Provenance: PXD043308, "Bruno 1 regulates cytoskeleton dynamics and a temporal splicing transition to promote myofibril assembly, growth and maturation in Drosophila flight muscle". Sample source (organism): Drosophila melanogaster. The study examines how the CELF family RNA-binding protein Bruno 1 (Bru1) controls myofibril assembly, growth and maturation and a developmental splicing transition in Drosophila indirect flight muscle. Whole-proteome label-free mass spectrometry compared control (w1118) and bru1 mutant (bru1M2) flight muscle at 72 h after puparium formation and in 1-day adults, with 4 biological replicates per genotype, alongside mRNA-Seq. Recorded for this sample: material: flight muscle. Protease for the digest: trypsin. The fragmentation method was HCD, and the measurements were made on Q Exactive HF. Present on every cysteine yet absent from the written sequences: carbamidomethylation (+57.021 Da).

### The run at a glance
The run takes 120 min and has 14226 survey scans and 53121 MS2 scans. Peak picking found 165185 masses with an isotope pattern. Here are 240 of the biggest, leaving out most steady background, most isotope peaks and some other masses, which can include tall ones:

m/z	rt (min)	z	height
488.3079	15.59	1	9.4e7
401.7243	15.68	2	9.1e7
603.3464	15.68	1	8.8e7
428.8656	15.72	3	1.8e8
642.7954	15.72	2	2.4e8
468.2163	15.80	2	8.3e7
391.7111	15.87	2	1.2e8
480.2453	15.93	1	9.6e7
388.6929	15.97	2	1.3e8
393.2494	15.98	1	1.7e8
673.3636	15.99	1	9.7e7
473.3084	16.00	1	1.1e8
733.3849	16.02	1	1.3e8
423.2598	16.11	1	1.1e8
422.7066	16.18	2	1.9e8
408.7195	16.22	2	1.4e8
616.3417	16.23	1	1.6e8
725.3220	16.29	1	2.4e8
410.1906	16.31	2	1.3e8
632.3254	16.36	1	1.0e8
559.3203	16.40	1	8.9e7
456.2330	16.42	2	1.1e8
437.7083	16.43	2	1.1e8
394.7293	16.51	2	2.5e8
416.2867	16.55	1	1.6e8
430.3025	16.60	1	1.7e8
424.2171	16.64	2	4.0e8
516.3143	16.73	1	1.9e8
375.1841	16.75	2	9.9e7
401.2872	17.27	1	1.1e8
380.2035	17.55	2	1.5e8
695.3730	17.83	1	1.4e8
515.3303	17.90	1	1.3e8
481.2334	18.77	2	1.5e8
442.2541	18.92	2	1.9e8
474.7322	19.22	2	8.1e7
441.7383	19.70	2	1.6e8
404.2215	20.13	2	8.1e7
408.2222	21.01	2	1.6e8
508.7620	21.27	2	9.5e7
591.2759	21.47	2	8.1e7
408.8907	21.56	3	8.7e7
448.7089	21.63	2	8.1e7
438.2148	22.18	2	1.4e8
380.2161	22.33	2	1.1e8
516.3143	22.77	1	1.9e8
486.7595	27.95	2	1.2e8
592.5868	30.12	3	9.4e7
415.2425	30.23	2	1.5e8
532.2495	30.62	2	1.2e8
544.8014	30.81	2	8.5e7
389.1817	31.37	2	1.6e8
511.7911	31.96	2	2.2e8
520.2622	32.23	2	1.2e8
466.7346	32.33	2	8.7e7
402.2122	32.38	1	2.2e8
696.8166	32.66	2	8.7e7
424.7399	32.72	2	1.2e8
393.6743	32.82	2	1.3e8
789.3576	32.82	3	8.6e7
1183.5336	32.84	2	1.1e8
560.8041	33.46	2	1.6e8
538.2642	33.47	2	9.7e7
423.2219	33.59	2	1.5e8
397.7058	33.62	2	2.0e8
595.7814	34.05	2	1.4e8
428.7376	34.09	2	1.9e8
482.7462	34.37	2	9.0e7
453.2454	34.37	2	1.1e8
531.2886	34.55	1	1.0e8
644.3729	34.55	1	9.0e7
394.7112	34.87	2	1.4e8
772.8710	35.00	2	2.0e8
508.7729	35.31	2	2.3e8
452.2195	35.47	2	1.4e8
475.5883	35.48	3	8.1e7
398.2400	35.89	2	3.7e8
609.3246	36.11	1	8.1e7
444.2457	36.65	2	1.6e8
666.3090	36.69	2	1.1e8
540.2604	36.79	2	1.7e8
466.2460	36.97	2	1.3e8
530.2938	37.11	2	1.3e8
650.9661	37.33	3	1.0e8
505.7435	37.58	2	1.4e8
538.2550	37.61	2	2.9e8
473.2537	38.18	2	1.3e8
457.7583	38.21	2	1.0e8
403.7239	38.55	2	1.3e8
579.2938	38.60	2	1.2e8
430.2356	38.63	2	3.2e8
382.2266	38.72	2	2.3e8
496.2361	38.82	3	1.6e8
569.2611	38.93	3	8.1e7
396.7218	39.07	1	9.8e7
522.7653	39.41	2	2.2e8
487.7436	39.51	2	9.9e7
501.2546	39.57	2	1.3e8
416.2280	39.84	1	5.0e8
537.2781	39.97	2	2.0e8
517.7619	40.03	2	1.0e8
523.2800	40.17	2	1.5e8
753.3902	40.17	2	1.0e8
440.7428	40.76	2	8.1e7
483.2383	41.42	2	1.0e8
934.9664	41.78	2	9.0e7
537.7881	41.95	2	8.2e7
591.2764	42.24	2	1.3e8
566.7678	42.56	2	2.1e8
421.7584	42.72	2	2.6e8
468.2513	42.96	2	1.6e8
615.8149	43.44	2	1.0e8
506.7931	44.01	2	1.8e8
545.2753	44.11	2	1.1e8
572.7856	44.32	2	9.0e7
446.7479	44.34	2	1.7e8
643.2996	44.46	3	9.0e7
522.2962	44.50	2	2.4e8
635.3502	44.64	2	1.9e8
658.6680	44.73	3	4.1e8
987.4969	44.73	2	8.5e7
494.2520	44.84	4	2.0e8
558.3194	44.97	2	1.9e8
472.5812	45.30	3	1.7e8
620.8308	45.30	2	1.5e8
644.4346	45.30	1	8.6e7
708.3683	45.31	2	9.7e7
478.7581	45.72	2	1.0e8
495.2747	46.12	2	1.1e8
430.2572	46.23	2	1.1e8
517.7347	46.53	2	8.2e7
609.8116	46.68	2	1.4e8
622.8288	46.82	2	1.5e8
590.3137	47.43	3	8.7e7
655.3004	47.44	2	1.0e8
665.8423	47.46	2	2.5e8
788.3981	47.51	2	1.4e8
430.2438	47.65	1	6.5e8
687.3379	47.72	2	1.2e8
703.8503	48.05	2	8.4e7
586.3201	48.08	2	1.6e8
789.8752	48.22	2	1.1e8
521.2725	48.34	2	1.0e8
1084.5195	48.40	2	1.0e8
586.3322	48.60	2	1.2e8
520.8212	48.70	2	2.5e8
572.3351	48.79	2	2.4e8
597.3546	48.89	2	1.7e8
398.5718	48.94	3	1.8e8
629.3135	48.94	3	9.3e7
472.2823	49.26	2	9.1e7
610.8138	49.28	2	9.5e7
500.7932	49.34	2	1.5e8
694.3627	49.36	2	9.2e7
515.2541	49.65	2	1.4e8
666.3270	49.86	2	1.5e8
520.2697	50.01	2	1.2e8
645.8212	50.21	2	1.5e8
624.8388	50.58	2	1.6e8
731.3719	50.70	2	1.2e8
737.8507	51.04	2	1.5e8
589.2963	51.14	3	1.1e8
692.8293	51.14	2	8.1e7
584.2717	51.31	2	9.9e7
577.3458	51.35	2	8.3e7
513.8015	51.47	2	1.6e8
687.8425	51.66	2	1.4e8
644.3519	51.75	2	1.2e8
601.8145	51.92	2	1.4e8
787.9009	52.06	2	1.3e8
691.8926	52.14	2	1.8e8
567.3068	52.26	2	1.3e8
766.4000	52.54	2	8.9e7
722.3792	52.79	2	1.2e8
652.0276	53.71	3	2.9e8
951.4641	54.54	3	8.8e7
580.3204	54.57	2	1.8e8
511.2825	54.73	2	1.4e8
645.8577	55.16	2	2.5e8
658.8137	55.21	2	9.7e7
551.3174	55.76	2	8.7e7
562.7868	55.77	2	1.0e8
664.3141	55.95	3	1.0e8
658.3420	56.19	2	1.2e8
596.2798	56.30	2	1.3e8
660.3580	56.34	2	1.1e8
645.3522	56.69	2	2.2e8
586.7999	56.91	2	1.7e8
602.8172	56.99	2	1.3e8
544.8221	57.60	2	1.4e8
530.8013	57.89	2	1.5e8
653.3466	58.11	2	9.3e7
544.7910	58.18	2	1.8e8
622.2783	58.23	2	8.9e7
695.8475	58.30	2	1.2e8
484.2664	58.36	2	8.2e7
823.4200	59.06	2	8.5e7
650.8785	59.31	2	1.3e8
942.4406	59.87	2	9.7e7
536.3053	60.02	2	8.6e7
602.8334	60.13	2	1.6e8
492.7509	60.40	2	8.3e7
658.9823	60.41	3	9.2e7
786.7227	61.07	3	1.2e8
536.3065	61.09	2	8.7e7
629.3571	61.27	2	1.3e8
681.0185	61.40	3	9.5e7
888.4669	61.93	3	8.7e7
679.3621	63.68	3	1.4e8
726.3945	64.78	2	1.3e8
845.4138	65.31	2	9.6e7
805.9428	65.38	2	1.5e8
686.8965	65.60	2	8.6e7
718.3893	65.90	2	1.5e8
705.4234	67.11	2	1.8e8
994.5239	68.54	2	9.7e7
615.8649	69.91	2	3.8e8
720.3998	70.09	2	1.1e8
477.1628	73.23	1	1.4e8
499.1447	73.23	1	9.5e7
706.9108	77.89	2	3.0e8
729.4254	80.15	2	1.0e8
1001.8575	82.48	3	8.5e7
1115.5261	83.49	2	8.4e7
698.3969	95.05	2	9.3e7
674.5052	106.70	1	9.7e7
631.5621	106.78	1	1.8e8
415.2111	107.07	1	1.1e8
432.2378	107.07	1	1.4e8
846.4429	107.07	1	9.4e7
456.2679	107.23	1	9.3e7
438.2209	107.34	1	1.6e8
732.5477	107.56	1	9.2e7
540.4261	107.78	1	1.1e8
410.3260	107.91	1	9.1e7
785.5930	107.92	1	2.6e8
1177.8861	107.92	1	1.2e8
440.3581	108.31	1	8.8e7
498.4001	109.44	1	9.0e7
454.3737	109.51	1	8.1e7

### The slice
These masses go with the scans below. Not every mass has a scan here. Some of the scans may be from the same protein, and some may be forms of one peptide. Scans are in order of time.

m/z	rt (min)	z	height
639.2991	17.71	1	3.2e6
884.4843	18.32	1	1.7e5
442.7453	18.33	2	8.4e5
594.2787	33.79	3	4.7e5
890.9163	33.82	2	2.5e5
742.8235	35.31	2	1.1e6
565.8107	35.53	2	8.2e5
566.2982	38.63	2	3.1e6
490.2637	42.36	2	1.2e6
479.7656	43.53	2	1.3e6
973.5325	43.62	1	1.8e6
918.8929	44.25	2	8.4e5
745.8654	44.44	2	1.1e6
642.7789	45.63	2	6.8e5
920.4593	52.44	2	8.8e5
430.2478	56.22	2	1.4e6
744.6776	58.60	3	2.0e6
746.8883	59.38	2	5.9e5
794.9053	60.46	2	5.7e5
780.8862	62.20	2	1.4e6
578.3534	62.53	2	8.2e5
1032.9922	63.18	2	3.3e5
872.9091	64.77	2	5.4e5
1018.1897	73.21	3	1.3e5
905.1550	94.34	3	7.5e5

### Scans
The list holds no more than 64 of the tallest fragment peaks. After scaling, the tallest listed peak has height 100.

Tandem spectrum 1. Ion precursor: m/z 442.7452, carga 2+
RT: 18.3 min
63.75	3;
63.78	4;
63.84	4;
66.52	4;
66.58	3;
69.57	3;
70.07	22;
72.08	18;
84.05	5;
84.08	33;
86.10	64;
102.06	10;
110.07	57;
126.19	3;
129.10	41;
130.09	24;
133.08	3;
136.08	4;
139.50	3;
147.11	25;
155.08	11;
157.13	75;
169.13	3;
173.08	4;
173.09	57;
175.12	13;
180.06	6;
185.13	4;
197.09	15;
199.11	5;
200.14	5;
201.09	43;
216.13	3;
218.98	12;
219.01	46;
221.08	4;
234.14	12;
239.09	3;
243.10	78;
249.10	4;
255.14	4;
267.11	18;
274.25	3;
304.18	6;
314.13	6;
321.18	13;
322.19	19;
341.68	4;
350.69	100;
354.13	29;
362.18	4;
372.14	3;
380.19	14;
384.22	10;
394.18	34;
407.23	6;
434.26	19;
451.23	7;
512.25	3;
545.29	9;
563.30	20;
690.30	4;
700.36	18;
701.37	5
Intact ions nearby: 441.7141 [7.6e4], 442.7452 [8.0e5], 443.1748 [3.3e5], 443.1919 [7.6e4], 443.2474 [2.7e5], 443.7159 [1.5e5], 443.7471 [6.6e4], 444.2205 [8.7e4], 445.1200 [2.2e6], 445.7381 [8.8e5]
Suggested sequence: AIHEISSK
Match probability: 99%
Protein: Uncharacterized protein, isoform H (CG17926, M9NFP8)
Assigned peaks: 147.11 -> y1; 234.14 -> y2; 321.18 -> y3; 434.26 -> y4; 563.30 -> y5; 700.36 -> y6; 350.69 -> y6++; 407.23 -> y7++; 185.13 -> b2; 322.19 -> b3; 451.23 -> b4; 129.10 -> y1-H2O; 130.09 -> y1-NH3; 216.13 -> y2-H2O; 545.29 -> y5-H2O; 341.68 -> y6-H2O++; 304.18 -> b3-H2O; 157.13 -> a2; 249.10 -> int. HE-H2O; 267.11 -> int. HE; 362.18 -> int. IHE-H2O; 380.19 -> int. IHE; 84.05 -> imm. E-H2O; 84.08 -> imm. K-NH3; 86.10 -> imm. L/I; 102.06 -> imm. E; 110.07 -> imm. H

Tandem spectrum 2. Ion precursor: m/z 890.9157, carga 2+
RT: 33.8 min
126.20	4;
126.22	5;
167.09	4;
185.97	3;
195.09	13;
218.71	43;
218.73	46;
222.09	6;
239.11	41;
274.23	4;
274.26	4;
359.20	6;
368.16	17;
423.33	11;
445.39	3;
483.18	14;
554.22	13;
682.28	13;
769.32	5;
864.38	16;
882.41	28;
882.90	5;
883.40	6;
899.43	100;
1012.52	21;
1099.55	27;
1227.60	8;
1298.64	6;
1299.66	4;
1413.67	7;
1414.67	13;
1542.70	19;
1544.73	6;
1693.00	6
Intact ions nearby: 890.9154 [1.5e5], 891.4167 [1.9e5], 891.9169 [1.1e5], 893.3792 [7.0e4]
Suggested sequence: THEDAQSLPGNSANPSR
Match probability: 99%
Protein: Uncharacterized protein, isoform H (CG17926, M9NFP8)
Assigned peaks: 359.20 -> y3; 899.43 -> y9; 1012.52 -> y10; 1099.55 -> y11; 1227.60 -> y12; 1298.64 -> y13; 1413.67 -> y14; 1542.70 -> y15; 239.11 -> b2; 368.16 -> b3; 483.18 -> b4; 554.22 -> b5; 682.28 -> b6; 769.32 -> b7; 882.41 -> b8; 864.38 -> b8-H2O

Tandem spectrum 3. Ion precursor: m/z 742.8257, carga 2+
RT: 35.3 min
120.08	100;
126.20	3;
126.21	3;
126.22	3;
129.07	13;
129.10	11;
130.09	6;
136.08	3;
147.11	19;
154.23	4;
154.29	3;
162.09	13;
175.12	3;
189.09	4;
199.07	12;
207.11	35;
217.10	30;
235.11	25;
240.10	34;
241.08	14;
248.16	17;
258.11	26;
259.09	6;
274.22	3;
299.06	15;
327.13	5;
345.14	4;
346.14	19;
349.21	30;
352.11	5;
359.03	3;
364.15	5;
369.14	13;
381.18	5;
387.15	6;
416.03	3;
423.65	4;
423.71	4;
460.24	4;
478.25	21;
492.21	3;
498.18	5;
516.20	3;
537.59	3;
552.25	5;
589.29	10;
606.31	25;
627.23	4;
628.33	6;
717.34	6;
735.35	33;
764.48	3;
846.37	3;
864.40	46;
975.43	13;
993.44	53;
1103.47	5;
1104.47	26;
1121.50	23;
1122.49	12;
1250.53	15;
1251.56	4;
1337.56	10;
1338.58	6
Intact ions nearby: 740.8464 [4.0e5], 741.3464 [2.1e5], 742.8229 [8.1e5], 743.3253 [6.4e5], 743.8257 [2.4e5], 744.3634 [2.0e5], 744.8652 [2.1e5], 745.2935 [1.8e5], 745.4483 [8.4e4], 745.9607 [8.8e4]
Suggested sequence: FSEQEEEQETTK
Match probability: 99%
Protein: Uncharacterized protein, isoform H (CG17926, M9NFP8)
Assigned peaks: 147.11 -> y1; 248.16 -> y2; 349.21 -> y3; 478.25 -> y4; 606.31 -> y5; 735.35 -> y6; 864.40 -> y7; 993.44 -> y8; 1121.50 -> y9; 1250.53 -> y10; 1337.56 -> y11; 235.11 -> b2; 364.15 -> b3; 492.21 -> b4; 129.10 -> y1-H2O; 130.09 -> y1-NH3; 460.24 -> y4-H2O; 589.29 -> y5-NH3; 717.34 -> y6-H2O; 846.37 -> y7-H2O; 975.43 -> y8-H2O; 1103.47 -> y9-H2O; 1104.47 -> y9-NH3; 552.25 -> y9-H2O++; 217.10 -> b2-H2O; 346.14 -> b3-H2O; 207.11 -> a2; 240.10 -> int. EQ-H2O; 241.08 -> int. EE-H2O; 258.11 -> int. EQ; 259.09 -> int. EE; 327.13 -> int. SEQ-H2O; 345.14 -> int. SEQ; 369.14 -> int. EQE-H2O; 387.15 -> int. EQE; 516.20 -> int. EQEE; 120.08 -> imm. F

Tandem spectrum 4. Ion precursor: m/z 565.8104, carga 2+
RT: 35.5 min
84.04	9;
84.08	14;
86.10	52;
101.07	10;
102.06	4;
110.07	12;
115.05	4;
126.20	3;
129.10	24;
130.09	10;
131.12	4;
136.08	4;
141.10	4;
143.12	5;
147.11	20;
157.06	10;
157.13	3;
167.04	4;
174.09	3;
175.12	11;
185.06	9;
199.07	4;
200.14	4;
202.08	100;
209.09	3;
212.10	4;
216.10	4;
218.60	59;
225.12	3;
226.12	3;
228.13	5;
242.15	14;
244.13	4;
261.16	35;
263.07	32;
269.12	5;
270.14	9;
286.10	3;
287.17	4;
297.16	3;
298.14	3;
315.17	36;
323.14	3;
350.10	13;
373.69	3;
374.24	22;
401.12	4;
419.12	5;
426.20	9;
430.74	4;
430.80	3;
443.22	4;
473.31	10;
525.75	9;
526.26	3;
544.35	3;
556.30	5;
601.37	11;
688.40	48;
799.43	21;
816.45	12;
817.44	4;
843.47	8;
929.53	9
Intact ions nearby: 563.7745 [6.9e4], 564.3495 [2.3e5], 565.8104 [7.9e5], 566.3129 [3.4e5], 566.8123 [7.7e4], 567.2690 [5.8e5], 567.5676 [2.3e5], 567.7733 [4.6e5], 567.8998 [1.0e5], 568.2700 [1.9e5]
Suggested sequence: SNLQSGAVINK
Match probability: 99%
Protein: Uncharacterized protein, isoform H (CG17926, M9NFP8)
Assigned peaks: 147.11 -> y1; 261.16 -> y2; 374.24 -> y3; 473.31 -> y4; 544.35 -> y5; 601.37 -> y6; 688.40 -> y7; 816.45 -> y8; 202.08 -> b2; 315.17 -> b3; 443.22 -> b4; 129.10 -> y1-H2O; 130.09 -> y1-NH3; 244.13 -> y2-NH3; 799.43 -> y8-NH3; 185.06 -> b2-NH3; 297.16 -> b3-H2O; 298.14 -> b3-NH3; 426.20 -> b4-NH3; 174.09 -> a2; 287.17 -> a3; 200.14 -> int. NL-CO; 216.10 -> int. QS; 228.13 -> int. NL; 242.15 -> int. LQ; 84.04 -> imm. Q-NH3; 84.08 -> imm. K-NH3; 86.10 -> imm. L/I; 101.07 -> imm. Q

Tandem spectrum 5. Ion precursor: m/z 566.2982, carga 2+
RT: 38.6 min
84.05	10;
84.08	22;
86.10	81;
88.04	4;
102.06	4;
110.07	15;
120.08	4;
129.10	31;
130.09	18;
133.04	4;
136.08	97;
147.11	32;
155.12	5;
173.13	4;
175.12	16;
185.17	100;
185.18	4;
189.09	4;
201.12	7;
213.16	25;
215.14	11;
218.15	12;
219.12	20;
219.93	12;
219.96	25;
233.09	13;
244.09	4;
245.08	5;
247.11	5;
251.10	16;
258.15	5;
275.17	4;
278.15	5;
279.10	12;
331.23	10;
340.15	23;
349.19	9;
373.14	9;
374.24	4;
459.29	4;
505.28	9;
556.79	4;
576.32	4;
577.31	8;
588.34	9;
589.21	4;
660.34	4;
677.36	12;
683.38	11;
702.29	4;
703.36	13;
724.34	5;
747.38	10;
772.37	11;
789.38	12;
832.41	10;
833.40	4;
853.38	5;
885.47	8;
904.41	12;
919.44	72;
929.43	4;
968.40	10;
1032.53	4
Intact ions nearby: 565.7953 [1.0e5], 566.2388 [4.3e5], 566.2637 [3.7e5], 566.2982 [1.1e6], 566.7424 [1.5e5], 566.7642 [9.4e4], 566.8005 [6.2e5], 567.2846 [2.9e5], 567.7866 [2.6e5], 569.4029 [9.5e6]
Suggested sequence: VLSEDEQLAK
Match probability: 99%
Protein: Uncharacterized protein, isoform H (CG17926, M9NFP8)
Assigned peaks: 147.11 -> y1; 218.15 -> y2; 331.23 -> y3; 459.29 -> y4; 588.34 -> y5; 703.36 -> y6; 832.41 -> y7; 919.44 -> y8; 1032.53 -> y9; 213.16 -> b2; 129.10 -> y1-H2O; 130.09 -> y1-NH3; 201.12 -> y2-NH3; 185.17 -> a2; 245.08 -> int. ED; 373.14 -> int. DEQ; 84.05 -> imm. E-H2O; 84.08 -> imm. K-NH3; 86.10 -> imm. L/I; 88.04 -> imm. D; 102.06 -> imm. E
Apparently also in the isolation window: YDEM[+15.9949]VEAMK (2+, m/z 566.24): 278.15 -> y2; 279.10 -> b2; 349.19 -> y3; 577.31 -> y5; 724.34 -> y6; 853.38 -> y7; 968.40 -> y8

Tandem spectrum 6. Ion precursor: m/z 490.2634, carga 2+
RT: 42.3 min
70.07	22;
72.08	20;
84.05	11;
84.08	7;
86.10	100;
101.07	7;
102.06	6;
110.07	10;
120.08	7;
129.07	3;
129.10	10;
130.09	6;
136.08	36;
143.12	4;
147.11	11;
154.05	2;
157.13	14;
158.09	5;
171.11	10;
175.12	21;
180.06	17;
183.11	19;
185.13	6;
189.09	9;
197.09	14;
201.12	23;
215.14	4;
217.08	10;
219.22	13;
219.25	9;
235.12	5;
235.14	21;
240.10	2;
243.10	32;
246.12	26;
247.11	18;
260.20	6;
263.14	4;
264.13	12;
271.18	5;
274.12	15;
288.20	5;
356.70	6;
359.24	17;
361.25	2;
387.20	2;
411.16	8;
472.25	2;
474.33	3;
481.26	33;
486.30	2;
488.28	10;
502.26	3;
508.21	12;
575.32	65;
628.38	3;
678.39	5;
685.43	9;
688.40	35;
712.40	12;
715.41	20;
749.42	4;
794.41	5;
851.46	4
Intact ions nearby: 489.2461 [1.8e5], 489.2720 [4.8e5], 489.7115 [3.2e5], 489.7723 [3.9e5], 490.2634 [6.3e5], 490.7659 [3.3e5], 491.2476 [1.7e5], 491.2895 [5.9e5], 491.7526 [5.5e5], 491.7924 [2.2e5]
Suggested sequence: QYISEAIR
Match probability: 99%
Protein: Uncharacterized protein, isoform H (CG17926, M9NFP8)
Assigned peaks: 175.12 -> y1; 288.20 -> y2; 359.24 -> y3; 488.28 -> y4; 575.32 -> y5; 688.40 -> y6; 851.46 -> y7; 158.09 -> y1-NH3; 271.18 -> y2-NH3; 274.12 -> b2-H2O; 387.20 -> b3-H2O; 101.07 -> a1; 264.13 -> a2; 481.26 -> precursor-H2O++; 157.13 -> int. AI-CO; 183.11 -> int. IS-H2O; 185.13 -> int. AI; 189.09 -> int. SE-CO; 201.12 -> int. IS; 217.08 -> int. SE; 84.05 -> imm. E-H2O; 86.10 -> imm. L/I; 102.06 -> imm. E; 136.08 -> imm. Y

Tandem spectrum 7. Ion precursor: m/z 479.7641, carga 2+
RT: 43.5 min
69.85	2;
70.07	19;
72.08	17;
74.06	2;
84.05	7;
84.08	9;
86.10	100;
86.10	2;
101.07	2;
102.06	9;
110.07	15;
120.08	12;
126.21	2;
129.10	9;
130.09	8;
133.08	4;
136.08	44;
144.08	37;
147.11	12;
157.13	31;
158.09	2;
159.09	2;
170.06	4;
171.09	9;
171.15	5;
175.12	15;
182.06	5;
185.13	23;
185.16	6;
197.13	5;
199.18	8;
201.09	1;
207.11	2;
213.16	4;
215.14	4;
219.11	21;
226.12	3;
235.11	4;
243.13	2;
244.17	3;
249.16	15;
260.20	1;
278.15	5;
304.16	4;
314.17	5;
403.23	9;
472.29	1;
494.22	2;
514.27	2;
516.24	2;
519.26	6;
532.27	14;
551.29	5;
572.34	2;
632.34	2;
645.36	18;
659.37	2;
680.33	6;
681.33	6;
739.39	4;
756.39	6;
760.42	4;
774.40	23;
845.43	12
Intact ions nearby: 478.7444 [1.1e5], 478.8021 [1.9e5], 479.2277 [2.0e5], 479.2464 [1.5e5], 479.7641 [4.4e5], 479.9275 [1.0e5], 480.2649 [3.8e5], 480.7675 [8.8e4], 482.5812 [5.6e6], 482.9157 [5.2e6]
Suggested sequence: LAELEVER
Match probability: 99%
Protein: Uncharacterized protein, isoform H (CG17926, M9NFP8)
Assigned peaks: 175.12 -> y1; 304.16 -> y2; 403.23 -> y3; 532.27 -> y4; 645.36 -> y5; 774.40 -> y6; 845.43 -> y7; 185.13 -> b2; 314.17 -> b3; 158.09 -> y1-NH3; 514.27 -> y4-H2O; 756.39 -> y6-H2O; 157.13 -> a2; 201.09 -> int. AE; 215.14 -> int. EL-CO; 243.13 -> int. EL; 72.08 -> imm. V; 84.05 -> imm. E-H2O; 86.10 -> imm. L/I; 102.06 -> imm. E

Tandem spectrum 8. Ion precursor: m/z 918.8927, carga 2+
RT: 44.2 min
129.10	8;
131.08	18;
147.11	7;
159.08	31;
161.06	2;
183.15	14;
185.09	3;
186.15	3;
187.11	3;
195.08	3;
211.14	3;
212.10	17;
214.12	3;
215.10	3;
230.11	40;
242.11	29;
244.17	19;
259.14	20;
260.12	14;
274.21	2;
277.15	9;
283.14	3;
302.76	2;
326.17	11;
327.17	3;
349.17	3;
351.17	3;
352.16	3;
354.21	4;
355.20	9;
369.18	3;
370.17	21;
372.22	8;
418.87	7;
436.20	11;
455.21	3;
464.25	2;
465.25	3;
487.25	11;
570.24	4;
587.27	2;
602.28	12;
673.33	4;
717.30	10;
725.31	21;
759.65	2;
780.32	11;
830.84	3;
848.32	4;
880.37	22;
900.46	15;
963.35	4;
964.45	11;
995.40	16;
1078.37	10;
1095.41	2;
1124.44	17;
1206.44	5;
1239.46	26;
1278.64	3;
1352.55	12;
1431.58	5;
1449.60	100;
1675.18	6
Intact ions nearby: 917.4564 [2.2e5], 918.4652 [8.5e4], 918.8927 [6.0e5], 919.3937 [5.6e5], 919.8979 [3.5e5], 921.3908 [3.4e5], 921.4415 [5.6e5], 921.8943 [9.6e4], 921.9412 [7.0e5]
Suggested sequence: SATQPLDEDYDDDQPK
Match probability: 99%
Protein: Uncharacterized protein, isoform H (CG17926, M9NFP8)
Assigned peaks: 147.11 -> y1; 244.17 -> y2; 372.22 -> y3; 487.25 -> y4; 602.28 -> y5; 717.30 -> y6; 880.37 -> y7; 995.40 -> y8; 1124.44 -> y9; 1239.46 -> y10; 1352.55 -> y11; 1449.60 -> y12; 725.31 -> y12++; 159.08 -> b2; 260.12 -> b3; 129.10 -> y1-H2O; 354.21 -> y3-H2O; 355.20 -> y3-NH3; 780.32 -> y13-H2O++; 830.84 -> y14-H2O++; 242.11 -> b3-H2O; 370.17 -> b4-H2O; 131.08 -> a2; 183.15 -> int. PL-CO; 211.14 -> int. PL; 212.10 -> int. TQ-H2O; 230.11 -> int. TQ; 326.17 -> int. PLD; 327.17 -> int. TQP

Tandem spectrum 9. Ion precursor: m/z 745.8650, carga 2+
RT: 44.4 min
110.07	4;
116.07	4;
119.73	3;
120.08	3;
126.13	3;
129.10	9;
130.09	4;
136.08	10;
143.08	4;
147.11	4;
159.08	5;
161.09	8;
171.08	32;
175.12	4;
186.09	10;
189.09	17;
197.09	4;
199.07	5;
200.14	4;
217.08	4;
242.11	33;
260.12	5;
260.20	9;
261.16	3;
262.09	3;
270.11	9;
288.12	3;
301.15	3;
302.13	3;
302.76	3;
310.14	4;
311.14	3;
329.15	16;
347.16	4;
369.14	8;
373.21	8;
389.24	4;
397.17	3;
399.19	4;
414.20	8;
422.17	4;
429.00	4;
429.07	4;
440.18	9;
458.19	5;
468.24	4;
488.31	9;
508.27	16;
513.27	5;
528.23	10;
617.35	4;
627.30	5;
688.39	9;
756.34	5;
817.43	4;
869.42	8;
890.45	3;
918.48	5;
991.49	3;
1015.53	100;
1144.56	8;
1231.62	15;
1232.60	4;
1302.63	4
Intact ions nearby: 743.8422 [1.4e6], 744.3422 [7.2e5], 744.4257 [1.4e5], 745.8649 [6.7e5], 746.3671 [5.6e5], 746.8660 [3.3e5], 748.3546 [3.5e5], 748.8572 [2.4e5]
Suggested sequence: STASEPTEAEVELK
Match probability: 99%
Protein: Uncharacterized protein, isoform H (CG17926, M9NFP8)
Assigned peaks: 147.11 -> y1; 260.20 -> y2; 389.24 -> y3; 488.31 -> y4; 617.35 -> y5; 688.39 -> y6; 817.43 -> y7; 918.48 -> y8; 1015.53 -> y9; 508.27 -> y9++; 1144.56 -> y10; 1231.62 -> y11; 1302.63 -> y12; 189.09 -> b2; 260.12 -> b3; 347.16 -> b4; 129.10 -> y1-H2O; 130.09 -> y1-NH3; 171.08 -> b2-H2O; 242.11 -> b3-H2O; 329.15 -> b4-H2O; 458.19 -> b5-H2O; 161.09 -> a2; 159.08 -> int. AS; 199.07 -> int. SE-H2O; 217.08 -> int. SE; 270.11 -> int. ASE-H2O; 288.12 -> int. ASE; 302.13 -> int. TEA; 399.19 -> int. PTEA; 528.23 -> int. PTEAE; 627.30 -> int. PTEAEV

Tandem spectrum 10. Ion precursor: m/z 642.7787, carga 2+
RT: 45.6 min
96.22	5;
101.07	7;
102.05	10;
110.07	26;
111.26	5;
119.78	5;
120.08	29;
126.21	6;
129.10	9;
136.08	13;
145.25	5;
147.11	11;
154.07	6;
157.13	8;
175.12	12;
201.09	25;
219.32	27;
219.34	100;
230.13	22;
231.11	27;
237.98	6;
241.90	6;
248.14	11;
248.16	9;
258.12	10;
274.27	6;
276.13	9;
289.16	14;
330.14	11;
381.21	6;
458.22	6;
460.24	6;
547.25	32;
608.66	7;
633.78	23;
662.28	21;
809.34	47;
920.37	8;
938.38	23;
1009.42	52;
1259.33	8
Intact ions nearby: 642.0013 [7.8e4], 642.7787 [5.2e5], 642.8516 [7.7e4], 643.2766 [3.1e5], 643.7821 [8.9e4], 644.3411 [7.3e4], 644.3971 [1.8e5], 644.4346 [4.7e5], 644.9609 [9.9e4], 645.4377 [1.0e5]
Suggested sequence: QFAEFDEENR
Match probability: 99%
Protein: Uncharacterized protein, isoform H (CG17926, M9NFP8)
Assigned peaks: 175.12 -> y1; 289.16 -> y2; 547.25 -> y4; 809.34 -> y6; 938.38 -> y7; 1009.42 -> y8; 276.13 -> b2; 920.37 -> y7-H2O; 258.12 -> b2-H2O; 330.14 -> b3-NH3; 101.07 -> a1; 248.14 -> a2; 633.78 -> precursor-H2O++; 201.09 -> int. AE; 102.05 -> imm. E; 120.08 -> imm. F

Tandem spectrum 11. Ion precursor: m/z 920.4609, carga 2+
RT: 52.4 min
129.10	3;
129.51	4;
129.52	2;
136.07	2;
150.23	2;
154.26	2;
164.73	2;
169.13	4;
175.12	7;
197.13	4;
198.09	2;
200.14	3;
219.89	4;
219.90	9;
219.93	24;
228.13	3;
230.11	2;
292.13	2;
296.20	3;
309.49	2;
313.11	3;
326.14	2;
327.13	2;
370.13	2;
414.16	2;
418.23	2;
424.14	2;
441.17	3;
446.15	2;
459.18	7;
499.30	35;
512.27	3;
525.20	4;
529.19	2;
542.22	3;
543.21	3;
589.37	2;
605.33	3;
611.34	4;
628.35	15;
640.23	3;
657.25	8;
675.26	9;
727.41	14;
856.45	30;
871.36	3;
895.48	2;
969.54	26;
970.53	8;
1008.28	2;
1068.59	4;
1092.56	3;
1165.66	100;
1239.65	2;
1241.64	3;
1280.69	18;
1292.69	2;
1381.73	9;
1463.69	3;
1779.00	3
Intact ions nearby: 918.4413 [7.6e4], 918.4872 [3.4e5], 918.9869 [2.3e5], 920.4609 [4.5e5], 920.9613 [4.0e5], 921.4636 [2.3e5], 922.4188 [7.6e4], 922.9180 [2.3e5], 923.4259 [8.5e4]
Suggested sequence: AGTNDTDPVIEVEPAGVR
Match probability: 99%
Protein: Uncharacterized protein, isoform H (CG17926, M9NFP8)
Assigned peaks: 175.12 -> y1; 499.30 -> y5; 628.35 -> y6; 727.41 -> y7; 856.45 -> y8; 969.54 -> y9; 1068.59 -> y10; 1165.66 -> y11; 1280.69 -> y12; 1381.73 -> y13; 230.11 -> b3; 459.18 -> b5; 675.26 -> b7; 871.36 -> b9; 326.14 -> b4-H2O; 327.13 -> b4-NH3; 441.17 -> b5-H2O; 542.22 -> b6-H2O; 543.21 -> b6-NH3; 657.25 -> b7-H2O; 169.13 -> int. PV-CO; 197.13 -> int. PV; 228.13 -> int. AGV

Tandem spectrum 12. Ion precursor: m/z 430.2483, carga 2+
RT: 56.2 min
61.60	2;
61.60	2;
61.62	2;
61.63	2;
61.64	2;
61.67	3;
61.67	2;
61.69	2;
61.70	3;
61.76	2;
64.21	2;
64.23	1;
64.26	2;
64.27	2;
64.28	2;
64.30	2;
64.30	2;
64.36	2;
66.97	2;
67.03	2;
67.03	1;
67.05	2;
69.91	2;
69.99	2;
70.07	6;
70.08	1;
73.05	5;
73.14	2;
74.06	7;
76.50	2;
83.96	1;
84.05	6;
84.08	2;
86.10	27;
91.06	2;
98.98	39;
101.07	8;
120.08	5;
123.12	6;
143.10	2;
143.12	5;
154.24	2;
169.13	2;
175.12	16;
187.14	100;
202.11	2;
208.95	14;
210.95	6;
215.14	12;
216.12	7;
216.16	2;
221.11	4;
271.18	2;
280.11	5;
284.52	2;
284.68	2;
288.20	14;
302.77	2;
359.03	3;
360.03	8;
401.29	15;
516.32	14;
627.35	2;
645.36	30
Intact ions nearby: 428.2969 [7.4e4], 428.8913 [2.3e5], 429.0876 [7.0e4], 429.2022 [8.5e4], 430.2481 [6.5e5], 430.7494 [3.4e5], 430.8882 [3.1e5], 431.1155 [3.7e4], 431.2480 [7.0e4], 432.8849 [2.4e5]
Suggested sequence: TLEDLLR
Match probability: 99%
Protein: Uncharacterized protein, isoform H (CG17926, M9NFP8)
Assigned peaks: 175.12 -> y1; 288.20 -> y2; 401.29 -> y3; 516.32 -> y4; 645.36 -> y5; 215.14 -> b2; 271.18 -> y2-NH3; 627.35 -> y5-H2O; 74.06 -> a1; 187.14 -> a2; 84.05 -> imm. E-H2O; 86.10 -> imm. L/I

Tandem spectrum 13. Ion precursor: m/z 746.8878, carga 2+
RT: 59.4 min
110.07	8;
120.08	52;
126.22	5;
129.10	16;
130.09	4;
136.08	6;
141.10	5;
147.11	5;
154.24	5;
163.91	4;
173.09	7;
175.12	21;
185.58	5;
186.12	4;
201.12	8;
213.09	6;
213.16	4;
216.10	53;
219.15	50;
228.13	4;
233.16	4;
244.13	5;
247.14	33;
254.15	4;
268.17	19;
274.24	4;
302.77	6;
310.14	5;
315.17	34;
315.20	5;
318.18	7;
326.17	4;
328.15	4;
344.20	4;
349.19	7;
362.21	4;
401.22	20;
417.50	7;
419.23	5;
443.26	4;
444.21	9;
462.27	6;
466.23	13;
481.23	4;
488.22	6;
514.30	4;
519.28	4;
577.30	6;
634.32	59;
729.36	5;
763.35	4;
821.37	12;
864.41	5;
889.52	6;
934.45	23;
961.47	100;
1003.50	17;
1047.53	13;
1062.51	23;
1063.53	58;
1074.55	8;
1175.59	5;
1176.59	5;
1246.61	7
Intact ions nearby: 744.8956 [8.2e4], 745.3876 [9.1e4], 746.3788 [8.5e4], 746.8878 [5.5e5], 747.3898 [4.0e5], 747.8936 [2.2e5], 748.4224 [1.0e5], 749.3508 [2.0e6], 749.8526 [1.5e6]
Suggested sequence: FVATLPTEPAFGDK
Match probability: 99%
Protein: Uncharacterized protein, isoform H (CG17926, M9NFP8)
Assigned peaks: 147.11 -> y1; 466.23 -> y4; 634.32 -> y6; 864.41 -> y8; 961.47 -> y9; 481.23 -> y9++; 1074.55 -> y10; 1175.59 -> y11; 247.14 -> b2; 318.18 -> b3; 419.23 -> b4; 129.10 -> y1-H2O; 130.09 -> y1-NH3; 244.13 -> y2-H2O; 401.22 -> b4-H2O; 514.30 -> b5-H2O; 219.15 -> a2; 173.09 -> int. AT; 310.14 -> int. PTE-H2O; 328.15 -> int. PTE; 488.22 -> int. PAFGD; 120.08 -> imm. F; 1176.59 -> y11 iso1

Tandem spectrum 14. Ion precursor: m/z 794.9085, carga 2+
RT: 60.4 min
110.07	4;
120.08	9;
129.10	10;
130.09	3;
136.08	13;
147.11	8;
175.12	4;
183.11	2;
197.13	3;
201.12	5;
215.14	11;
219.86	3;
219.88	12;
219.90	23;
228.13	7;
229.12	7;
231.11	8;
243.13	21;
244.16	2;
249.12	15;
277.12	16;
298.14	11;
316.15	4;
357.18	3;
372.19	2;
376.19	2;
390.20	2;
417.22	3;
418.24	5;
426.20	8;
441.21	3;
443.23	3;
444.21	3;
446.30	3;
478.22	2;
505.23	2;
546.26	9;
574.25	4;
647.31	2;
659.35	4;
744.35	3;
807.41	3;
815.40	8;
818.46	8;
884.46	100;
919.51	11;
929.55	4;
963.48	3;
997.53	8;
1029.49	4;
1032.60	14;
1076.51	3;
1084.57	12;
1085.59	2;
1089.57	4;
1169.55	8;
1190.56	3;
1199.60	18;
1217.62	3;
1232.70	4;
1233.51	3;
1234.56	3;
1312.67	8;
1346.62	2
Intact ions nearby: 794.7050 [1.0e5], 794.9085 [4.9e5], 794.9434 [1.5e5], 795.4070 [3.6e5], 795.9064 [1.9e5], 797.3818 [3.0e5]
Suggested sequence: EFIDSLPQIEQNR
Match probability: 90%
Protein: Uncharacterized protein, isoform H (CG17926, M9NFP8)
Assigned peaks: 175.12 -> y1; 417.22 -> y3; 546.26 -> y4; 659.35 -> y5; 884.46 -> y7; 997.53 -> y8; 1084.57 -> y9; 1199.60 -> y10; 1312.67 -> y11; 277.12 -> b2; 390.20 -> b3; 505.23 -> b4; 372.19 -> b3-H2O; 574.25 -> b5-H2O; 249.12 -> a2; 183.11 -> int. SL-H2O; 201.12 -> int. SL; 215.14 -> int. IE-CO; 229.12 -> int. ID; 243.13 -> int. IE; 298.14 -> int. IDS-H2O; 316.15 -> int. IDS; 376.19 -> int. FID; 120.08 -> imm. F

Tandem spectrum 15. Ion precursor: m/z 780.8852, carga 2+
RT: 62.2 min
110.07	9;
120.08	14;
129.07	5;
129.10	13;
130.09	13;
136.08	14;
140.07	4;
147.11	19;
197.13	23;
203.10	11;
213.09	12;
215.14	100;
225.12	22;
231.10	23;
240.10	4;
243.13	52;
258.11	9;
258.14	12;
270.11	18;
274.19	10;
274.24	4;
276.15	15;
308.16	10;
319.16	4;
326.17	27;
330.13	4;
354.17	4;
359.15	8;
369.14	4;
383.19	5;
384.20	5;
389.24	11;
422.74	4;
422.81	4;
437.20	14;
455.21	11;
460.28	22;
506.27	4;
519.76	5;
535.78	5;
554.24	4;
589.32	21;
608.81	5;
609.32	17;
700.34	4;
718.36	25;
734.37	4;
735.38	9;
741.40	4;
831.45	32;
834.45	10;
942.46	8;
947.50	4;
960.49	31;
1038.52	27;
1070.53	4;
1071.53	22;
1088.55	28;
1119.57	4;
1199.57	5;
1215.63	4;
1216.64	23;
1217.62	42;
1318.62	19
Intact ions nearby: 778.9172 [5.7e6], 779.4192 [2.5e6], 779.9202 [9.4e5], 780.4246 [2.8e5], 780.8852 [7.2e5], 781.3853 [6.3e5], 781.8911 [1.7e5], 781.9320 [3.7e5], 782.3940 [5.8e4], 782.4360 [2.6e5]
Suggested sequence: ELTEQELEEALEK
Match probability: 99%
Protein: Uncharacterized protein, isoform H (CG17926, M9NFP8)
Assigned peaks: 147.11 -> y1; 276.15 -> y2; 389.24 -> y3; 460.28 -> y4; 589.32 -> y5; 718.36 -> y6; 831.45 -> y7; 960.49 -> y8; 1088.55 -> y9; 1318.62 -> y11; 243.13 -> b2; 129.10 -> y1-H2O; 130.09 -> y1-NH3; 258.14 -> y2-H2O; 1070.53 -> y9-H2O; 1071.53 -> y9-NH3; 535.78 -> y9-H2O++; 1199.57 -> y10-H2O; 225.12 -> b2-H2O; 326.17 -> b3-H2O; 455.21 -> b4-H2O; 215.14 -> a2; 203.10 -> int. TE-CO; 213.09 -> int. TE-H2O; 231.10 -> int. TE; 240.10 -> int. EQ-H2O; 258.11 -> int. EQ; 330.13 -> int. EEA; 359.15 -> int. TEQ

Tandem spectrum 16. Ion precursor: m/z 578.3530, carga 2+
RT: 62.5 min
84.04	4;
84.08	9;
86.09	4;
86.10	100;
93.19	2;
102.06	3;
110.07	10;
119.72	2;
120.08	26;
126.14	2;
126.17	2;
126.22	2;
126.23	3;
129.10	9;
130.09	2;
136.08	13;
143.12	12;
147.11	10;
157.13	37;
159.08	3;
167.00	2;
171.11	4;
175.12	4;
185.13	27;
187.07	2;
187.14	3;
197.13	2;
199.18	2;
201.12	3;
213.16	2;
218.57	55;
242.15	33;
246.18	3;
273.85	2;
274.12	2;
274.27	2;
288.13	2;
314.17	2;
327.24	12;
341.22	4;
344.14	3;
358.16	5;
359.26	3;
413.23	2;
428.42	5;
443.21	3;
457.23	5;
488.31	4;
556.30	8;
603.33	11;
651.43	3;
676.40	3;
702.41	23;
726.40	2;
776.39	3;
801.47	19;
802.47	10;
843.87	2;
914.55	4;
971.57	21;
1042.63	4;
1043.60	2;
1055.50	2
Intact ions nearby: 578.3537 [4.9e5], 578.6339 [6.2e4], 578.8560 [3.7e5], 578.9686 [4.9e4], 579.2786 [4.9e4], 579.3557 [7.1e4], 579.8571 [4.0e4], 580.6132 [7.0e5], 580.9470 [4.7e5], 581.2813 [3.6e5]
Suggested sequence: LAGLVVDELVK
Match probability: 99%
Protein: AT20781p (CG9147, Q8T427)
Assigned peaks: 147.11 -> y1; 246.18 -> y2; 359.26 -> y3; 488.31 -> y4; 603.33 -> y5; 702.41 -> y6; 801.47 -> y7; 914.55 -> y8; 971.57 -> y9; 1042.63 -> y10; 185.13 -> b2; 242.15 -> b3; 129.10 -> y1-H2O; 130.09 -> y1-NH3; 157.13 -> a2; 143.12 -> int. GL-CO; 171.11 -> int. GL; 213.16 -> int. LV; 314.17 -> int. VVD; 341.22 -> int. AGLV; 344.14 -> int. VDE; 358.16 -> int. DEL; 443.21 -> int. VVDE; 457.23 -> int. VDEL; 84.04 -> imm. E-H2O; 84.08 -> imm. K-NH3; 86.10 -> imm. L/I; 102.06 -> imm. E

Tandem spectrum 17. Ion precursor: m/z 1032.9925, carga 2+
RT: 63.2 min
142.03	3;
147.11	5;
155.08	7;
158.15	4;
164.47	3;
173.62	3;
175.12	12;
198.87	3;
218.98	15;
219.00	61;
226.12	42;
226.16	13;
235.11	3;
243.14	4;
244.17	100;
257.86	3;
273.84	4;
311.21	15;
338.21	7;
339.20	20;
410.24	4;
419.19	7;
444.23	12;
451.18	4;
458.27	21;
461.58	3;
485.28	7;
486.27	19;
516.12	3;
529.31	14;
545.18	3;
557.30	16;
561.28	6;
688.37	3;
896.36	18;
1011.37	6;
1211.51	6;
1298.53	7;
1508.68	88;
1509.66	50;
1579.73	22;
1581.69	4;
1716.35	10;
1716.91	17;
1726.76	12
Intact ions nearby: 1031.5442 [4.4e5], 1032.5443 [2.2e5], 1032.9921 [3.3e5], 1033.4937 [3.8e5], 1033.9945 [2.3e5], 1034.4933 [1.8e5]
Suggested sequence: PGALFAPISSIDSTSSDEDR
Match probability: 99%
Protein: Uncharacterized protein, isoform H (CG17926, M9NFP8)
Assigned peaks: 175.12 -> y1; 419.19 -> y3; 896.36 -> y8; 1011.37 -> y9; 1211.51 -> y11; 1298.53 -> y12; 1508.68 -> y14; 1579.73 -> y15; 1726.76 -> y16; 155.08 -> b2; 226.12 -> b3; 339.20 -> b4; 486.27 -> b5; 557.30 -> b6; 311.21 -> a4; 458.27 -> a5; 529.31 -> a6

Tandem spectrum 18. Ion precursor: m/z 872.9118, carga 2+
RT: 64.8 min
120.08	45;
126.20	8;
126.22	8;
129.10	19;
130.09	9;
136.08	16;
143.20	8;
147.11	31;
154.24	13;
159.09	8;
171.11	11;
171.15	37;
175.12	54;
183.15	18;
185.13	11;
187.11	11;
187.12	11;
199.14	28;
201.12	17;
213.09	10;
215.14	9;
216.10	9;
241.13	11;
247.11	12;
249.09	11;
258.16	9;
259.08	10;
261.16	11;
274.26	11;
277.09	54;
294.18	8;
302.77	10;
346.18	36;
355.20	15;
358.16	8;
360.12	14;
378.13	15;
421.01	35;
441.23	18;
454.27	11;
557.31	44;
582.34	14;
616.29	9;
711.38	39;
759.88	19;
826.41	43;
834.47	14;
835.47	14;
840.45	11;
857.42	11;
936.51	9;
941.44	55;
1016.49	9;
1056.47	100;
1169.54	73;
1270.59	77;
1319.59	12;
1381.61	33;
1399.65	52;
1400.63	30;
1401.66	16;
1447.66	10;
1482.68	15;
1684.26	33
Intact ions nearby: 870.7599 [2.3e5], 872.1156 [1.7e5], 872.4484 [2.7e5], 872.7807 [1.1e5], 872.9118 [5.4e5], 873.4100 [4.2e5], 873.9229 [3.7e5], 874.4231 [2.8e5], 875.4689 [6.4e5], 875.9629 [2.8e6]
Suggested sequence: VVM[+15.9949]ETIDDDEFFLR
Match probability: 99%
Protein: Uncharacterized protein, isoform H (CG17926, M9NFP8)
Assigned peaks: 175.12 -> y1; 582.34 -> y4; 711.38 -> y5; 826.41 -> y6; 941.44 -> y7; 1056.47 -> y8; 1169.54 -> y9; 1270.59 -> y10; 1399.65 -> y11; 199.14 -> b2; 346.18 -> b3; 1381.61 -> y11-H2O; 1482.68 -> y12-CH4SO; 171.15 -> a2; 215.14 -> int. TI; 247.11 -> int. VM[+15.9949]; 259.08 -> int. M[+15.9949]E-H2O; 261.16 -> int. FL; 277.09 -> int. M[+15.9949]E; 360.12 -> int. M[+15.9949]ET-H2O; 378.13 -> int. M[+15.9949]ET; 120.08 -> imm. F
Apparently also in the isolation window: TPIELSQALIM[+15.9949]SESLQHYPGQQK (3+, m/z 872.11): 147.11 -> y1; 441.23 -> b4; 557.31 -> y5; 840.45 -> b8; 857.42 -> y7

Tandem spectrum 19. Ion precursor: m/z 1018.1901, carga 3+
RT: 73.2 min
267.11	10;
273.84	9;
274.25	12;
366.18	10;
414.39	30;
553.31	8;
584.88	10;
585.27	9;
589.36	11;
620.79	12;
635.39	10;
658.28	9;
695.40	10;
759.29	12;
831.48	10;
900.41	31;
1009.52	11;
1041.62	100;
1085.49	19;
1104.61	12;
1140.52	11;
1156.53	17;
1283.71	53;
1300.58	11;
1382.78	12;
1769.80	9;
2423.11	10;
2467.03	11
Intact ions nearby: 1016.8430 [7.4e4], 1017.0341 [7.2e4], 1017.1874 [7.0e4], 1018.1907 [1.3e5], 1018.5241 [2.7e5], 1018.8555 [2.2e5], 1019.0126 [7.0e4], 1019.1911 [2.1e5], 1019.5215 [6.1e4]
Suggested sequence: EHVYEEIGQAGSQELVNQPILELESLK
Match probability: 90%
Protein: Uncharacterized protein, isoform H (CG17926, M9NFP8)
Assigned peaks: 589.36 -> y5; 831.48 -> y7; 1041.62 -> y9; 1283.71 -> y11; 1382.78 -> y12; 267.11 -> b2; 366.18 -> b3; 658.28 -> b5; 900.41 -> b7; 1085.49 -> b9; 1156.53 -> b10; 1300.58 -> b12; 1769.80 -> b16; 695.40 -> int. PILELE

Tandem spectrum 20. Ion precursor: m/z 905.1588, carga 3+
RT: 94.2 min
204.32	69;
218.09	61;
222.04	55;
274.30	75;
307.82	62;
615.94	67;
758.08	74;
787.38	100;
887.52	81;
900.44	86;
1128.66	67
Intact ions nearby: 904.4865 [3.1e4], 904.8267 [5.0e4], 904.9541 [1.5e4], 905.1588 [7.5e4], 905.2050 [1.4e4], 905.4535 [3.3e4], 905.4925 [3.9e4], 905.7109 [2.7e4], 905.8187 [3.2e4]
Suggested sequence: DRDEISALTQQVEVQLNELTGILK via the M+1 peak
Match probability: 60%
Protein: Uncharacterized protein, isoform H (CG17926, M9NFP8), if the peptide is right
Assigned peaks: 887.52 -> y8; 1128.66 -> y10; 900.44 -> b8

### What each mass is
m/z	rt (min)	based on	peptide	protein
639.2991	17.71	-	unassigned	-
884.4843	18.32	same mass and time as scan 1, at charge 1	AIHEISSK	Uncharacterized protein, isoform H (M9NFP8)
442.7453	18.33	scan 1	AIHEISSK	Uncharacterized protein, isoform H (M9NFP8)
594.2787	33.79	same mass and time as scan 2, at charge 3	THEDAQSLPGNSANPSR	Uncharacterized protein, isoform H (M9NFP8)
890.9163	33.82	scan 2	THEDAQSLPGNSANPSR	Uncharacterized protein, isoform H (M9NFP8)
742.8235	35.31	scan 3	FSEQEEEQETTK	Uncharacterized protein, isoform H (M9NFP8)
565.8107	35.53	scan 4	SNLQSGAVINK	Uncharacterized protein, isoform H (M9NFP8)
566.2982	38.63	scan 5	VLSEDEQLAK	Uncharacterized protein, isoform H (M9NFP8)
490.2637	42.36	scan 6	QYISEAIR	Uncharacterized protein, isoform H (M9NFP8)
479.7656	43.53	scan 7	LAELEVER	Uncharacterized protein, isoform H (M9NFP8)
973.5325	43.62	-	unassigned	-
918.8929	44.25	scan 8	SATQPLDEDYDDDQPK	Uncharacterized protein, isoform H (M9NFP8)
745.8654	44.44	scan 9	STASEPTEAEVELK	Uncharacterized protein, isoform H (M9NFP8)
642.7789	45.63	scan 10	QFAEFDEENR	Uncharacterized protein, isoform H (M9NFP8)
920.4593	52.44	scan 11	AGTNDTDPVIEVEPAGVR	Uncharacterized protein, isoform H (M9NFP8)
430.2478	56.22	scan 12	TLEDLLR	Uncharacterized protein, isoform H (M9NFP8)
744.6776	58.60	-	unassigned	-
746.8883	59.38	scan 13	FVATLPTEPAFGDK	Uncharacterized protein, isoform H (M9NFP8)
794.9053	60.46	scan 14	EFIDSLPQIEQNR	Uncharacterized protein, isoform H (M9NFP8)
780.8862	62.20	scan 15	ELTEQELEEALEK	Uncharacterized protein, isoform H (M9NFP8)
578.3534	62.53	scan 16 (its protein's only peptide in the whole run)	LAGLVVDELVK	AT20781p (Q8T427) (rests on one peptide)
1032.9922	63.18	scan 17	PGALFAPISSIDSTSSDEDR	Uncharacterized protein, isoform H (M9NFP8)
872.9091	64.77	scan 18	VVM[+15.9949]ETIDDDEFFLR	Uncharacterized protein, isoform H (M9NFP8)
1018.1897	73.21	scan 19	EHVYEEIGQAGSQELVNQPILELESLK	Uncharacterized protein, isoform H (M9NFP8)
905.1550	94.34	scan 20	DRDEISALTQQVEVQLNELTGILK via the M+1 peak (uncertain)	Uncharacterized protein, isoform H (M9NFP8), if the peptide is right

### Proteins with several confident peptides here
- Scans 1, 2, 3, 4, 5, 6, 7, 8, 9, 10, 11, 12, 13, 14, 15, 17, 18 and 19: 18 peptides of Uncharacterized protein, isoform H (CG17926, M9NFP8). These scans cover residues 174-191, 328-340, 534-550, 730-756, 794-813, 1235-1252, 1321-1334, 1347-1354, 1735-1745, 1835-1841, 1857-1866, 2026-2037, 2041-2053, 2152-2179, 2235-2242 and 2440-2455 of its 2540 residues. Scan 20 may belong here too.